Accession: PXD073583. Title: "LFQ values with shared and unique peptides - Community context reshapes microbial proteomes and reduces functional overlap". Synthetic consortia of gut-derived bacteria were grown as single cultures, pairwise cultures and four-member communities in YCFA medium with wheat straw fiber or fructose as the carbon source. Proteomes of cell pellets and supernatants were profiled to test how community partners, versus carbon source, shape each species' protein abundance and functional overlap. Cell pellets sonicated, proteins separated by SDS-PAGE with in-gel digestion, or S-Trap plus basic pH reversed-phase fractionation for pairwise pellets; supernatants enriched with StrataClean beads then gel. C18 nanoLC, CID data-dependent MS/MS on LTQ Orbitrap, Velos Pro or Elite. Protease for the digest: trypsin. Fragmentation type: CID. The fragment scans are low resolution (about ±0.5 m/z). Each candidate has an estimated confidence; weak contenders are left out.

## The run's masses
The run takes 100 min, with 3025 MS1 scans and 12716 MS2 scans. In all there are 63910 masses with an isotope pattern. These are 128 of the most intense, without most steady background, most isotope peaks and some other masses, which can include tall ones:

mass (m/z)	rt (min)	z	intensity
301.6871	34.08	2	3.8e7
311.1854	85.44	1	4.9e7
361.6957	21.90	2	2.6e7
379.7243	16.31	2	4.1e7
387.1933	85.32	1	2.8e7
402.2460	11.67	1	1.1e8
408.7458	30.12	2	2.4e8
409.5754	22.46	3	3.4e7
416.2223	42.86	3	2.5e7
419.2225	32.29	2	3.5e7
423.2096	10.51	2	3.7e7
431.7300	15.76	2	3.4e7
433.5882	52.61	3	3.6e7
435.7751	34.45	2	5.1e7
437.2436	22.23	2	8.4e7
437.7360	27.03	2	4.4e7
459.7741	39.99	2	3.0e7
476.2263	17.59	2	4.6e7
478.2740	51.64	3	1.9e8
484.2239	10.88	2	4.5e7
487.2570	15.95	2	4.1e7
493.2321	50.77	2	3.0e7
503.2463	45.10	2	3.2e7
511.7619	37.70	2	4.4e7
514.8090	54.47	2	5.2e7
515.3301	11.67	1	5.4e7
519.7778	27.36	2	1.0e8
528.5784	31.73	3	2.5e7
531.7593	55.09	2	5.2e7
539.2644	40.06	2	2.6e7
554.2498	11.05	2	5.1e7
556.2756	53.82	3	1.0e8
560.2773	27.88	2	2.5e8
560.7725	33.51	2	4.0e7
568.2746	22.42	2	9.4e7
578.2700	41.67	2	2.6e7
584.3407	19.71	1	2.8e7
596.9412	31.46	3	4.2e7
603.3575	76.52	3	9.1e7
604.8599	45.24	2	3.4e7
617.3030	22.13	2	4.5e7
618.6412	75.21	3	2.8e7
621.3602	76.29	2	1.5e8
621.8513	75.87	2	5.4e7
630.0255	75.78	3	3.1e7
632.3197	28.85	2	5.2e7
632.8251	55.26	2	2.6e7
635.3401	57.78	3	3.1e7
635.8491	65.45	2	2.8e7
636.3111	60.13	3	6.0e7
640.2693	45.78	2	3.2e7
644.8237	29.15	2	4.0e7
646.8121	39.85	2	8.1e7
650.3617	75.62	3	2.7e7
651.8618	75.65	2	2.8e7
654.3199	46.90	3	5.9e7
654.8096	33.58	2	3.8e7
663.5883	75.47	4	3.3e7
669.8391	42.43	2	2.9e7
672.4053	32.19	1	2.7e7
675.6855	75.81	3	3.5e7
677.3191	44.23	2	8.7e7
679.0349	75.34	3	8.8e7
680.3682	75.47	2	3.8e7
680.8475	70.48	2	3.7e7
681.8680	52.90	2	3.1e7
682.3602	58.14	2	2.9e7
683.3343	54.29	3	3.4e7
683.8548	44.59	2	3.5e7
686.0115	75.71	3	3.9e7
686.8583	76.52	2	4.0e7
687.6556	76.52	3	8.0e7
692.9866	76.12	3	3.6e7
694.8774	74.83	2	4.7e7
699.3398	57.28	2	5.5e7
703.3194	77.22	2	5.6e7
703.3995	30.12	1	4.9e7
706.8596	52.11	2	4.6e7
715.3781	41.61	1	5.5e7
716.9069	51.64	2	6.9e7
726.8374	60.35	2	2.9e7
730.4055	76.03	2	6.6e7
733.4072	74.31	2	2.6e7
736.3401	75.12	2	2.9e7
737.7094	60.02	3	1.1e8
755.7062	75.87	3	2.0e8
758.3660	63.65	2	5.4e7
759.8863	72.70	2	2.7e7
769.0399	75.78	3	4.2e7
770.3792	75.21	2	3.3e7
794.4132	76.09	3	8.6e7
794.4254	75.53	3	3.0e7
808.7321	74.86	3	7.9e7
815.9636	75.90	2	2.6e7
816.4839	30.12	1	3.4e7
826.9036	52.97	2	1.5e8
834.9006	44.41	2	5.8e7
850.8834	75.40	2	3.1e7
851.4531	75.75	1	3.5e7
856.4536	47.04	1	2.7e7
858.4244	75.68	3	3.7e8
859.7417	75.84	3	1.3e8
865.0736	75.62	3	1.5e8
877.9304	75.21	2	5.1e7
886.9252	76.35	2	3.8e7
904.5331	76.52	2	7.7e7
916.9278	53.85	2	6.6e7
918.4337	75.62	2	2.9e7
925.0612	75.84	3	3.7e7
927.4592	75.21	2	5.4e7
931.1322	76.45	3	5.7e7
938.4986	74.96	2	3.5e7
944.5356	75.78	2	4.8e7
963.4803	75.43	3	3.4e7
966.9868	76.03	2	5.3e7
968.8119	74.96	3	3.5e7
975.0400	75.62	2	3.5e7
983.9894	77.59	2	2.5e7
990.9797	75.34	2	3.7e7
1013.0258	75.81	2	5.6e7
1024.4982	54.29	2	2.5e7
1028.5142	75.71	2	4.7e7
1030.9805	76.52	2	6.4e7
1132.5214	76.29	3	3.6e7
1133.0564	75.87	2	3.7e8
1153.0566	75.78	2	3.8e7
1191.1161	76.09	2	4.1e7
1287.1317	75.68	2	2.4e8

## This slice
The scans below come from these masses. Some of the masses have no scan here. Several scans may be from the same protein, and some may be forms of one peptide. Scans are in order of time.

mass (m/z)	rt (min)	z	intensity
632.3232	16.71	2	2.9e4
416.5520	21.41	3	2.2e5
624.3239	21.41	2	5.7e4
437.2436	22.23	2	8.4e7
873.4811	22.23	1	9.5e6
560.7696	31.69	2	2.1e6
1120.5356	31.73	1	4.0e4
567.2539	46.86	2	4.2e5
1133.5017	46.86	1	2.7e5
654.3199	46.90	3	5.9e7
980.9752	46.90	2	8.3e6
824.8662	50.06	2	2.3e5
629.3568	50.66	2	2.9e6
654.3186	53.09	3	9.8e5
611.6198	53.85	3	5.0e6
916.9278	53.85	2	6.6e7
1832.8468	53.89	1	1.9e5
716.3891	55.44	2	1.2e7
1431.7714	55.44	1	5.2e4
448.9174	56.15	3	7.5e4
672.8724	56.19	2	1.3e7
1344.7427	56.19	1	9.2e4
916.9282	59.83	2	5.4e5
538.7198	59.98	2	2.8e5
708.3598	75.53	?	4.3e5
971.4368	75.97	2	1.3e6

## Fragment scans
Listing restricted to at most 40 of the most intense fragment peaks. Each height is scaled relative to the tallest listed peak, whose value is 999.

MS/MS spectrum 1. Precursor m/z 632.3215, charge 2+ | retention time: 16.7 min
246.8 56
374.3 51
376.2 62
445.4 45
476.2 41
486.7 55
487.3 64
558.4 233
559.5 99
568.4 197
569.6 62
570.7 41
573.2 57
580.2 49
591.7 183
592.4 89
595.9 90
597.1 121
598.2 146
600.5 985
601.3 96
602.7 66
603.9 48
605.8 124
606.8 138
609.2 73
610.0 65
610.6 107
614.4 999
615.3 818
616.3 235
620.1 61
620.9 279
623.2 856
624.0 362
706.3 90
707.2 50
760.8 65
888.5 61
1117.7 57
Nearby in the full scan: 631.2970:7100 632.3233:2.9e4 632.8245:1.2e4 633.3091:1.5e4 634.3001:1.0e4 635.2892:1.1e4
Suggested sequence: M(ox)VENTDAIARK (confidence 99%)
Labelled peaks: 374.3 [y3], 487.3 [y4], 558.4 [y5], 888.5 [y8], 376.2 [b3], 706.3 [b6], 1117.7 [b10], 573.2 [b5-H2O], 623.2 [precursor-H2O 2+], 559.5 [y5 M+1], 707.2 [b6 M+1]

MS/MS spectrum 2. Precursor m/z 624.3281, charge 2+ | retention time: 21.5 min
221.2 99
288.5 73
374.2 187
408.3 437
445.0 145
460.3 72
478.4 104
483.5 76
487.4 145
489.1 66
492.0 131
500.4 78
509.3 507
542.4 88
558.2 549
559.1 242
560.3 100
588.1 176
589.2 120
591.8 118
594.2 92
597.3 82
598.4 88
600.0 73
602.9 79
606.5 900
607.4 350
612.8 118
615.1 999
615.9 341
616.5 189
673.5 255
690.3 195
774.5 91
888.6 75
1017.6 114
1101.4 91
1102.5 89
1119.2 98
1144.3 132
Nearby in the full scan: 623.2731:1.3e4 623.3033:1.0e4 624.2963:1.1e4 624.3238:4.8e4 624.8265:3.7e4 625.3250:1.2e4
Compared with scan 1, this peptide measures about 15.99 Da lighter. The peaks in common include that scan's y3, y4 and y8. Shifted by that mass: that scan's b6 to 690.3, b10 to 1101.4.
Suggested sequence: MVENTDAIARK (confidence 90%)
Labelled peaks: 374.2 [y3], 487.4 [y4], 673.5 [y6], 774.5 [y7], 888.6 [y8], 445.0 [y8 2+], 1017.6 [y9], 509.3 [y9 2+], 690.3 [b6], 1101.4 [b10], 500.4 [y9-H2O 2+], 558.2 [y5 or b5-NH3], 615.1 [precursor-H2O 2+]

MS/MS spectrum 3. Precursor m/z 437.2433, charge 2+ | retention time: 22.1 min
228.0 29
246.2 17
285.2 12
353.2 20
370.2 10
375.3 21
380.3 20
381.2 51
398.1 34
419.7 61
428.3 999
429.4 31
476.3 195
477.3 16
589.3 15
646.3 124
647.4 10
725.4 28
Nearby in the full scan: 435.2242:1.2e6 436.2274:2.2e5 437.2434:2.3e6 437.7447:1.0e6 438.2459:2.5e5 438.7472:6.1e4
Suggested sequence: LNGITEAR (confidence 99%)
Labelled peaks: 246.2 [y2], 375.3 [y3], 476.3 [y4], 646.3 [y6], 398.1 [b4], 381.2 [b4-NH3], 428.3 [precursor-H2O 2+], 477.3 [y4 M+1], 647.4 [y6 M+1]

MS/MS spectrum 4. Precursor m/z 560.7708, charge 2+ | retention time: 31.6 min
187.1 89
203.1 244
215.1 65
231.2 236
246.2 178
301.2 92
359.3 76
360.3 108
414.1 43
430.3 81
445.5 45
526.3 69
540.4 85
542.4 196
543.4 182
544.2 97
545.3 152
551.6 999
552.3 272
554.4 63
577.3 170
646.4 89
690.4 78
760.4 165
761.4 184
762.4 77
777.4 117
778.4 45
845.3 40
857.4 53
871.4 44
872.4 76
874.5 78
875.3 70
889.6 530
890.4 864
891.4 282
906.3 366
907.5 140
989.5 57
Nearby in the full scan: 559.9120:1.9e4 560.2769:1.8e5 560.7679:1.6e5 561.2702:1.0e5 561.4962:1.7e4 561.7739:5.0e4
Suggested sequence: MVEN(deam)TDAIAR (confidence 90%); else MVENTDAIAR picked at isotope +1 (confidence 5%)
Labelled peaks (best match): 246.2 [y2], 359.3 [y3], 430.3 [y4], 545.3 [y5], 646.4 [y6], 761.4 [y7], 890.4 [y8], 989.5 [y9], 231.2 [b2], 360.3 [b3], 762.4 [b7], 872.4 [y8-H2O], 857.4 [b8-H2O], 203.1 [a2], 551.6 [precursor-H2O 2+], 891.4 [y8 M+1]

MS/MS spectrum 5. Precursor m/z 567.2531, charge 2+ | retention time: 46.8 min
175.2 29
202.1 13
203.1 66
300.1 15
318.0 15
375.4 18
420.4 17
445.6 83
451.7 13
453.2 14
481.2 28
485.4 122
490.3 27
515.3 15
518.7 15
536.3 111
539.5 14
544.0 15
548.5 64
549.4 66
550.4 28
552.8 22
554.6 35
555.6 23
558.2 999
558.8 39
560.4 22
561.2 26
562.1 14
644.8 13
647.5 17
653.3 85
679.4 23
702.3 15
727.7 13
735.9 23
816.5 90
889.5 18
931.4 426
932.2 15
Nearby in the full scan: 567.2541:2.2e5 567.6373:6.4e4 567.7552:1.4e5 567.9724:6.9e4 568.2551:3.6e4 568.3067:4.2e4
Suggested sequence: TTDYYDVEK (confidence 99%)
Labelled peaks: 490.3 [y4], 653.3 [y5], 816.5 [y6], 931.4 [y7], 203.1 [b2], 481.2 [b4], 175.2 [a2], 558.2 [precursor-H2O 2+], 932.2 [y7 M+1]

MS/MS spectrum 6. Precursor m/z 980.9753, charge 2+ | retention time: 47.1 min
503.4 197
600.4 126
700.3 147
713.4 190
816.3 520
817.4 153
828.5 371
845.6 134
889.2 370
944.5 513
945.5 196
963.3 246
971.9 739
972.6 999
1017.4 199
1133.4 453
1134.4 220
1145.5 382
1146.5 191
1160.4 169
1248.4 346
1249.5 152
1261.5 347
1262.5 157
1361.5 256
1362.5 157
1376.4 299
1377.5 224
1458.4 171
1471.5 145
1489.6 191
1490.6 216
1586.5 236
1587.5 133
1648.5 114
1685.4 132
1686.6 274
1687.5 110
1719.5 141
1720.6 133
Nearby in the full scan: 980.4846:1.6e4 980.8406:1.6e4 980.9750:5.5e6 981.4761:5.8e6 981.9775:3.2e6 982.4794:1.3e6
Suggested sequence: KIASAELDTTDYYDVEK (confidence 99%)
Labelled peaks: 816.3 [y6], 1133.4 [y9], 1248.4 [y10], 1361.5 [y11], 1490.6 [y12], 1648.5 [y14], 600.4 [b6], 713.4 [b7], 828.5 [b8], 1145.5 [b11], 1471.5 [b13], 1586.5 [b14], 971.9 [precursor-H2O 2+], 817.4 [y6 M+1], 1134.4 [y9 M+1], 1146.5 [b11 M+1], 1249.5 [y10 M+1], 1362.5 [y11 M+1], 1587.5 [b14 M+1]

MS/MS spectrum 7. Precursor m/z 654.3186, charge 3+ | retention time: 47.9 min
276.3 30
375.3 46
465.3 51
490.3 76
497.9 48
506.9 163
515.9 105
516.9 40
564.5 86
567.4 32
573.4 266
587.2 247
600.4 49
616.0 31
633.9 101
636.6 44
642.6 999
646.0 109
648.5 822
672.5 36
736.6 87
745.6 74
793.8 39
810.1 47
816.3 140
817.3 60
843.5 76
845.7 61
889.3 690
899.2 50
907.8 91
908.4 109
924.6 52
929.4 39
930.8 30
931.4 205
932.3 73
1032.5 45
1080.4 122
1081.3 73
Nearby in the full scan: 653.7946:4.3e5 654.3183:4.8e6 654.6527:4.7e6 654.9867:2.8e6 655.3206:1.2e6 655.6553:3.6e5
Against scan 5, this peptide measures about 827.44 Da heavier. Shared peaks include scan 5's y4, y6 and y7.
Suggested sequence: KIASAELDTTDYYDVEK (confidence 99%)
Labelled peaks: 276.3 [y2], 375.3 [y3], 490.3 [y4], 816.3 [y6], 931.4 [y7], 1032.5 [y8], 567.4 [y9 2+], 600.4 [b6], 929.4 [b9], 465.3 [b9 2+], 515.9 [b10 2+], 573.4 [b11 2+], 736.6 [b13 2+], 843.5 [b15 2+], 672.5 [y11-H2O 2+], 506.9 [b10-H2O 2+], 564.5 [b11-H2O 2+], 646.0 [b12-H2O 2+], 907.8 [b16 2+ or y16-H2O 2+], 648.5 [precursor-H2O 3+], 817.3 [y6 M+1], 932.3 [y7 M+1]

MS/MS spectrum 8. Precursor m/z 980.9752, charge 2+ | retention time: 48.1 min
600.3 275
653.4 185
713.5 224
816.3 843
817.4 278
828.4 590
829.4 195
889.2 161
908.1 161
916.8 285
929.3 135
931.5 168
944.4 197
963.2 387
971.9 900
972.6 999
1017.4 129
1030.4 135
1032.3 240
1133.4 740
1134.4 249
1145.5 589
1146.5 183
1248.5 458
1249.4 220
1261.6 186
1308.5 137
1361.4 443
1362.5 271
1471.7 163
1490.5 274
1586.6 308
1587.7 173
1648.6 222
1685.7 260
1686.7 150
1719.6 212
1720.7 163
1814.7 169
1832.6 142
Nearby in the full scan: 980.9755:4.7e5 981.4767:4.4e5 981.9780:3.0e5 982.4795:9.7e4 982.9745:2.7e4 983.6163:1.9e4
Same precursor as scan 6. The peaks in common include that scan's b13, b14, y6, y9, y10, y11, y12 and y14.
Suggested sequence: KIASAELDTTDYYDVEK (confidence 99%)
Labelled peaks: 653.4 [y5], 816.3 [y6], 1032.3 [y8], 1133.4 [y9], 1248.5 [y10], 1361.4 [y11], 1490.5 [y12], 1648.6 [y14], 1719.6 [y15], 1832.6 [y16], 916.8 [y16 2+], 600.3 [b6], 713.5 [b7], 828.4 [b8], 929.3 [b9], 1030.4 [b10], 1145.5 [b11], 1308.5 [b12], 1471.7 [b13], 1586.6 [b14], 1685.7 [b15], 1814.7 [b16], 908.1 [b16 2+ or y16-H2O 2+], 971.9 [precursor-H2O 2+], 817.4 [y6 M+1], 829.4 [b8 M+1], 1134.4 [y9 M+1], 1146.5 [b11 M+1], 1249.4 [y10 M+1], 1362.5 [y11 M+1], 1587.7 [b14 M+1], 1686.7 [b15 M+1], 1720.7 [y15 M+1]

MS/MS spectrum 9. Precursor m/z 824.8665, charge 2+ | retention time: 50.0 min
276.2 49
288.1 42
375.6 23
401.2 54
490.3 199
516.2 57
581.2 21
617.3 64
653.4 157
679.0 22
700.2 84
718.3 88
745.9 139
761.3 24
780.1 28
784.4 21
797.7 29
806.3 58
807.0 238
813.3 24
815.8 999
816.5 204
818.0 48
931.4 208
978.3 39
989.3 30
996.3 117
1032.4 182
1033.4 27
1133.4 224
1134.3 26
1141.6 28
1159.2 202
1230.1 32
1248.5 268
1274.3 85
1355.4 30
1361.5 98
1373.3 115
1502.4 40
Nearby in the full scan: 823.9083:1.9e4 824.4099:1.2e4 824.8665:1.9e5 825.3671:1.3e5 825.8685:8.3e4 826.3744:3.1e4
Relative to scan 7, this peptide measures about 312.22 Da lighter. Shared peaks include scan 7's y2, y4, y7 and y8. Moved by the same mass: that scan's b6 to 288.1 (b3 here), b9 to 617.3 (b6 here).
Suggested sequence: SAELDTTDYYDVEK (confidence 99%)
Labelled peaks: 276.2 [y2], 490.3 [y4], 653.4 [y5], 931.4 [y7], 1032.4 [y8], 1133.4 [y9], 1248.5 [y10], 1361.5 [y11], 745.9 [y12 2+], 288.1 [b3], 401.2 [b4], 516.2 [b5], 617.3 [b6], 718.3 [b7], 996.3 [b9], 1159.2 [b10], 1274.3 [b11], 1373.3 [b12], 1502.4 [b13], 700.2 [b7-H2O], 978.3 [b9-H2O], 1141.6 [b10-H2O], 1355.4 [b12-H2O], 815.8 [precursor-H2O 2+], 1033.4 [y8 M+1], 1134.3 [y9 M+1]

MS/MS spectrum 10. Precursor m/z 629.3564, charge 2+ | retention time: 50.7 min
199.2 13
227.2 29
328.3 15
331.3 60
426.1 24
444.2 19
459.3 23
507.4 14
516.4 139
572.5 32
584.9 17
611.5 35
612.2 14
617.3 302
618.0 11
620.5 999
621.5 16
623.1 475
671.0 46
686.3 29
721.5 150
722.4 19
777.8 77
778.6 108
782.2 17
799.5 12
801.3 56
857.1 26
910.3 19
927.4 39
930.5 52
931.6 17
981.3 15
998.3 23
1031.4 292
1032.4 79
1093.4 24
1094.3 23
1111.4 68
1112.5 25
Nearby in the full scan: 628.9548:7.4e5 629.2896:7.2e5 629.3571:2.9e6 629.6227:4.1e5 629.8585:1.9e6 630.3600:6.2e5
Suggested sequence: LLTEDNLQALK (confidence 99%)
Labelled peaks: 331.3 [y3], 459.3 [y4], 801.3 [y7], 930.5 [y8], 1031.4 [y9], 516.4 [y9 2+], 227.2 [b2], 927.4 [b8], 998.3 [b9], 1111.4 [b10], 1093.4 [b10-H2O], 620.5 [precursor-H2O 2+], 931.6 [y8 M+1], 1032.4 [y9 M+1], 1112.5 [b10 M+1]

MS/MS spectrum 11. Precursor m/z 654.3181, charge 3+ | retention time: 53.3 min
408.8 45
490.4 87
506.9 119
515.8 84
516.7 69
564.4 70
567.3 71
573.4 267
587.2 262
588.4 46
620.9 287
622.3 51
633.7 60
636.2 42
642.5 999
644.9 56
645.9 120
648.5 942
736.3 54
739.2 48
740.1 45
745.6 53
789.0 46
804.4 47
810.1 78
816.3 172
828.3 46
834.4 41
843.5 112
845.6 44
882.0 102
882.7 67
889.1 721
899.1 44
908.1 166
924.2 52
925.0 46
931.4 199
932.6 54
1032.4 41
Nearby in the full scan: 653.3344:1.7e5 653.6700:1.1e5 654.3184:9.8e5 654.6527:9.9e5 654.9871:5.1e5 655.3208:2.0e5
The same precursor as scan 7, but 5 min later. Shared peaks include that scan's b11 2+, b13 2+, b15 2+, y4, y6, y7, y8 and y9 2+.
Suggested sequence: KIASAELDTTDYYDVEK (confidence 99%)
Labelled peaks: 490.4 [y4], 816.3 [y6], 408.8 [y6 2+], 931.4 [y7], 1032.4 [y8], 567.3 [y9 2+], 828.3 [b8], 515.8 [b10 2+], 573.4 [b11 2+], 736.3 [b13 2+], 843.5 [b15 2+], 636.2 [y5-NH3], 506.9 [b10-H2O 2+], 645.9 [b12-H2O 2+], 908.1 [b16 2+ or y16-H2O 2+], 648.5 [precursor-H2O 3+]

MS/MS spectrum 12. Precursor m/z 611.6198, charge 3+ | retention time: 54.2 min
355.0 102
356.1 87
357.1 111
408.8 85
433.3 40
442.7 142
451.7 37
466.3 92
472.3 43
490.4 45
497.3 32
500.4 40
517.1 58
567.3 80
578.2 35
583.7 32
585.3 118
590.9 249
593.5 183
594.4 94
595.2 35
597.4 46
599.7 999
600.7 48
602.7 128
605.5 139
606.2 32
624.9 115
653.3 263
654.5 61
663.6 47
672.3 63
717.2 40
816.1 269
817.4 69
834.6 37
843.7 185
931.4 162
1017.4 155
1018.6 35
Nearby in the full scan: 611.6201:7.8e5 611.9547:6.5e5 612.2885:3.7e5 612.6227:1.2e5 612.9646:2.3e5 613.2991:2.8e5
Compared with scan 11, this peptide measures about 128.09 Da lighter. The peaks in common include scan 11's y6 2+ and y7. Moved by the same mass, divided by the ion's charge: scan 11's b10 2+ to 451.7 (b9 2+ here).
Suggested sequence: IASAELDTTDYYDVEK (confidence 99%)
Labelled peaks: 653.3 [y5], 408.8 [y6 2+], 931.4 [y7], 466.3 [y7 2+], 624.9 [y10 2+], 585.3 [b6], 451.7 [b9 2+], 1017.4 [b10], 590.9 [b11 2+], 843.7 [b15 2+], 357.1 [y3-H2O], 442.7 [b9-H2O 2+], 500.4 [b10-H2O 2+], 654.5 [y5 M+1], 1018.6 [b10 M+1]

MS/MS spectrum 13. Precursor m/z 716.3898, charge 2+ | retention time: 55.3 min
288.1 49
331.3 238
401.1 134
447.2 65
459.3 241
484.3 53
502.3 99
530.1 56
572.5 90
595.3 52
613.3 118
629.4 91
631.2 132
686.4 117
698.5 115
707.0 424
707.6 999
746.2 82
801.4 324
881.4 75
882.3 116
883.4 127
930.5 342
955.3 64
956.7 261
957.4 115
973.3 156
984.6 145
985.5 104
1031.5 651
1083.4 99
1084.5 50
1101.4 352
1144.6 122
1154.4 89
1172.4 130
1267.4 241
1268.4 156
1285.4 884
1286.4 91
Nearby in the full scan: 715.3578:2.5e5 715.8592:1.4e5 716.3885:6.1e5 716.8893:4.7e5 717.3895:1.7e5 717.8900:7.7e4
Compared with scan 10, this peptide measures about 174.07 Da heavier. Shared peaks include scan 10's y3, y4, y7, y8 and y9. Moved by the same mass: scan 10's b2 to 401.1 (b4 here), b8 to 1101.4 (b10 here), b9 to 1172.4 (b11 here), b10 to 1285.4 (b12 here).
Suggested sequence: SSLLTEDNLQALK (confidence 99%)
Labelled peaks: 331.3 [y3], 459.3 [y4], 572.5 [y5], 686.4 [y6], 801.4 [y7], 930.5 [y8], 1031.5 [y9], 1144.6 [y10], 629.4 [y11 2+], 288.1 [b3], 401.1 [b4], 502.3 [b5], 631.2 [b6], 746.2 [b7], 973.3 [b9], 1101.4 [b10], 1172.4 [b11], 1285.4 [b12], 484.3 [b5-H2O], 613.3 [b6-H2O], 955.3 [b9-H2O], 1083.4 [b10-H2O], 1154.4 [b11-H2O], 707.6 [precursor-H2O 2+], 1286.4 [b12 M+1]

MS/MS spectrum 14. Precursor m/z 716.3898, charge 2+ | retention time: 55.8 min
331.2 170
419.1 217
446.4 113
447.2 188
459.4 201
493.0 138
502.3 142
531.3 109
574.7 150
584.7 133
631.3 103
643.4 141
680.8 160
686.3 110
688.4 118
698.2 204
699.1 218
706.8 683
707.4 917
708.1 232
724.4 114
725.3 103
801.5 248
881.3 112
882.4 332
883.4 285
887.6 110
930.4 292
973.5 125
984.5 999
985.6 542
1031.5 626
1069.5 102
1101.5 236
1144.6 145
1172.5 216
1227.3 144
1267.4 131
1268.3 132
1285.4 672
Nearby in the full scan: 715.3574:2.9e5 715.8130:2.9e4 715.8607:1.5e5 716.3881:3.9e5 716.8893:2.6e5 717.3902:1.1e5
The same precursor as scan 13. Shared peaks include that scan's b11, y3, y4, y6, y7, y8, y9 and y10.
Suggested sequence: SSLLTEDNLQALK (confidence 99%)
Labelled peaks: 331.2 [y3], 459.4 [y4], 686.3 [y6], 801.5 [y7], 930.4 [y8], 1031.5 [y9], 1144.6 [y10], 502.3 [b5], 631.3 [b6], 973.5 [b9], 1101.5 [b10], 1172.5 [b11], 707.4 [precursor-H2O 2+]

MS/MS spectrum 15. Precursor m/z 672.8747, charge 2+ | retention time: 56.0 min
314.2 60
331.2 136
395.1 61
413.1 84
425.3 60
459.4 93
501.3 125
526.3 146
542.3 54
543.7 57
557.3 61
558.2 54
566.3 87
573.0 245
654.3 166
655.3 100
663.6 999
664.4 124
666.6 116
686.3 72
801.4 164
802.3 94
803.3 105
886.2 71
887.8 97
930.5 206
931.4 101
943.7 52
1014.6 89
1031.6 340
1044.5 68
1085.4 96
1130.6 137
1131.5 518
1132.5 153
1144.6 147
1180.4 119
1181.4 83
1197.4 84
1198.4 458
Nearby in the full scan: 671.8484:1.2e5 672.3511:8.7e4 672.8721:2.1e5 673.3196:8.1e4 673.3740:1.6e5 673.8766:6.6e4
Compared with scan 13, the neutral mass is about 87.03 Da lighter. Shared peaks include scan 13's y3, y4, y6, y7, y8, y9 and y10. Shifted by that mass: scan 13's b10 to 1014.6 (b9 here), b11 to 1085.4 (b10 here).
Suggested sequence: SLLTEDNLQALK (confidence 99%)
Labelled peaks: 331.2 [y3], 459.4 [y4], 686.3 [y6], 801.4 [y7], 930.5 [y8], 1031.6 [y9], 1144.6 [y10], 573.0 [y10 2+], 1014.6 [b9], 1085.4 [b10], 526.3 [b5-H2O], 663.6 [precursor-H2O 2+], 802.3 [y7 M+1], 931.4 [y8 M+1]

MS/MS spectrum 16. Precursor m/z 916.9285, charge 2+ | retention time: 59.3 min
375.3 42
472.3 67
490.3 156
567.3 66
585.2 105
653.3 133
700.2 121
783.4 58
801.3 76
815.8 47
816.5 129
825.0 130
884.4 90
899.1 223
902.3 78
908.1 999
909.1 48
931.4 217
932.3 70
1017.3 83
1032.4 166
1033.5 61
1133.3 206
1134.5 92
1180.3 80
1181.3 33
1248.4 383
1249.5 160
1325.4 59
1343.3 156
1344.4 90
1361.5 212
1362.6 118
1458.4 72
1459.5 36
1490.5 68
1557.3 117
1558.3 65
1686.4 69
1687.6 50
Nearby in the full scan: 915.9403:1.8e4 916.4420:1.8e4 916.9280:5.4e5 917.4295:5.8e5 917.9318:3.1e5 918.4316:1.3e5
The same neutral mass as scan 12, in a different charge state, but 5 min later. Shared peaks include that scan's b6, b10, y5 and y7.
Suggested sequence: IASAELDTTDYYDVEK (confidence 99%)
Labelled peaks: 375.3 [y3], 490.3 [y4], 653.3 [y5], 931.4 [y7], 1032.4 [y8], 1133.3 [y9], 1248.4 [y10], 1361.5 [y11], 1490.5 [y12], 825.0 [y14 2+], 585.2 [b6], 700.2 [b7], 801.3 [b8], 902.3 [b9], 1017.3 [b10], 1180.3 [b11], 1343.3 [b12], 1458.4 [b13], 1557.3 [b14], 1686.4 [b15], 815.8 [y14-H2O 2+], 783.4 [b8-H2O], 884.4 [b9-H2O], 1325.4 [b12-H2O], 908.1 [precursor-H2O 2+], 932.3 [y7 M+1], 1033.5 [y8 M+1], 1134.5 [y9 M+1], 1181.3 [b11 M+1], 1249.5 [y10 M+1], 1344.4 [b12 M+1], 1362.6 [y11 M+1], 1459.5 [b13 M+1], 1558.3 [b14 M+1], 1687.6 [b15 M+1]

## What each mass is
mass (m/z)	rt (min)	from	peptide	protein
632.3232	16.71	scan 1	M(ox)VENTDAIARK	Putative endopeptidase (A0A1M6EM26)
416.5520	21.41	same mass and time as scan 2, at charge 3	MVENTDAIARK	Putative endopeptidase (A0A1M6EM26)
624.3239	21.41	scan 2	MVENTDAIARK	Putative endopeptidase (A0A1M6EM26)
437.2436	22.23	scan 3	LNGITEAR	Putative endopeptidase (A0A1M6EM26)
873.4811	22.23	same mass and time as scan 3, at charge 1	LNGITEAR	Putative endopeptidase (A0A1M6EM26)
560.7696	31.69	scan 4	MVEN(deam)TDAIAR	Putative endopeptidase (A0A1M6EM26)
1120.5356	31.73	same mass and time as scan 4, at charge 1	MVEN(deam)TDAIAR	Putative endopeptidase (A0A1M6EM26)
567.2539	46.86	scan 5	TTDYYDVEK	Putative endopeptidase (A0A1M6EM26)
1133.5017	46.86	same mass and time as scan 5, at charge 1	TTDYYDVEK	Putative endopeptidase (A0A1M6EM26)
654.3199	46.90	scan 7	KIASAELDTTDYYDVEK	Putative endopeptidase (A0A1M6EM26)
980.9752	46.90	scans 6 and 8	KIASAELDTTDYYDVEK	Putative endopeptidase (A0A1M6EM26)
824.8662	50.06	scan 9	SAELDTTDYYDVEK	Putative endopeptidase (A0A1M6EM26)
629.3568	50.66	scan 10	LLTEDNLQALK	Putative endopeptidase (A0A1M6EM26)
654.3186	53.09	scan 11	KIASAELDTTDYYDVEK	Putative endopeptidase (A0A1M6EM26)
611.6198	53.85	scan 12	IASAELDTTDYYDVEK	Putative endopeptidase (A0A1M6EM26)
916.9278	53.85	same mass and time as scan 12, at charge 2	IASAELDTTDYYDVEK	Putative endopeptidase (A0A1M6EM26)
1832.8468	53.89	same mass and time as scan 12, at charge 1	IASAELDTTDYYDVEK	Putative endopeptidase (A0A1M6EM26)
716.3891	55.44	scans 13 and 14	SSLLTEDNLQALK	Putative endopeptidase (A0A1M6EM26)
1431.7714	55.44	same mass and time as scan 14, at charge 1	SSLLTEDNLQALK	Putative endopeptidase (A0A1M6EM26)
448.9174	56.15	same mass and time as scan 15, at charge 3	SLLTEDNLQALK	Putative endopeptidase (A0A1M6EM26)
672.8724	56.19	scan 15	SLLTEDNLQALK	Putative endopeptidase (A0A1M6EM26)
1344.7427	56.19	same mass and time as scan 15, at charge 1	SLLTEDNLQALK	Putative endopeptidase (A0A1M6EM26)
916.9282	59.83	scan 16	IASAELDTTDYYDVEK	Putative endopeptidase (A0A1M6EM26)
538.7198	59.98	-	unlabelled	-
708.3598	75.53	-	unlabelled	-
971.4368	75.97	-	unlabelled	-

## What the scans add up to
- Scans 1, 2, 3, 4, 5, 6, 7, 8, 9, 10, 11, 12, 13, 14, 15 and 16: 10 peptides of Putative endopeptidase (SAMN02745229_03745, A0A1M6EM26, Butyrivibrio fibrisolvens). These scans cover residues 233-259, 305-317 and 347-354 of its 685 residues.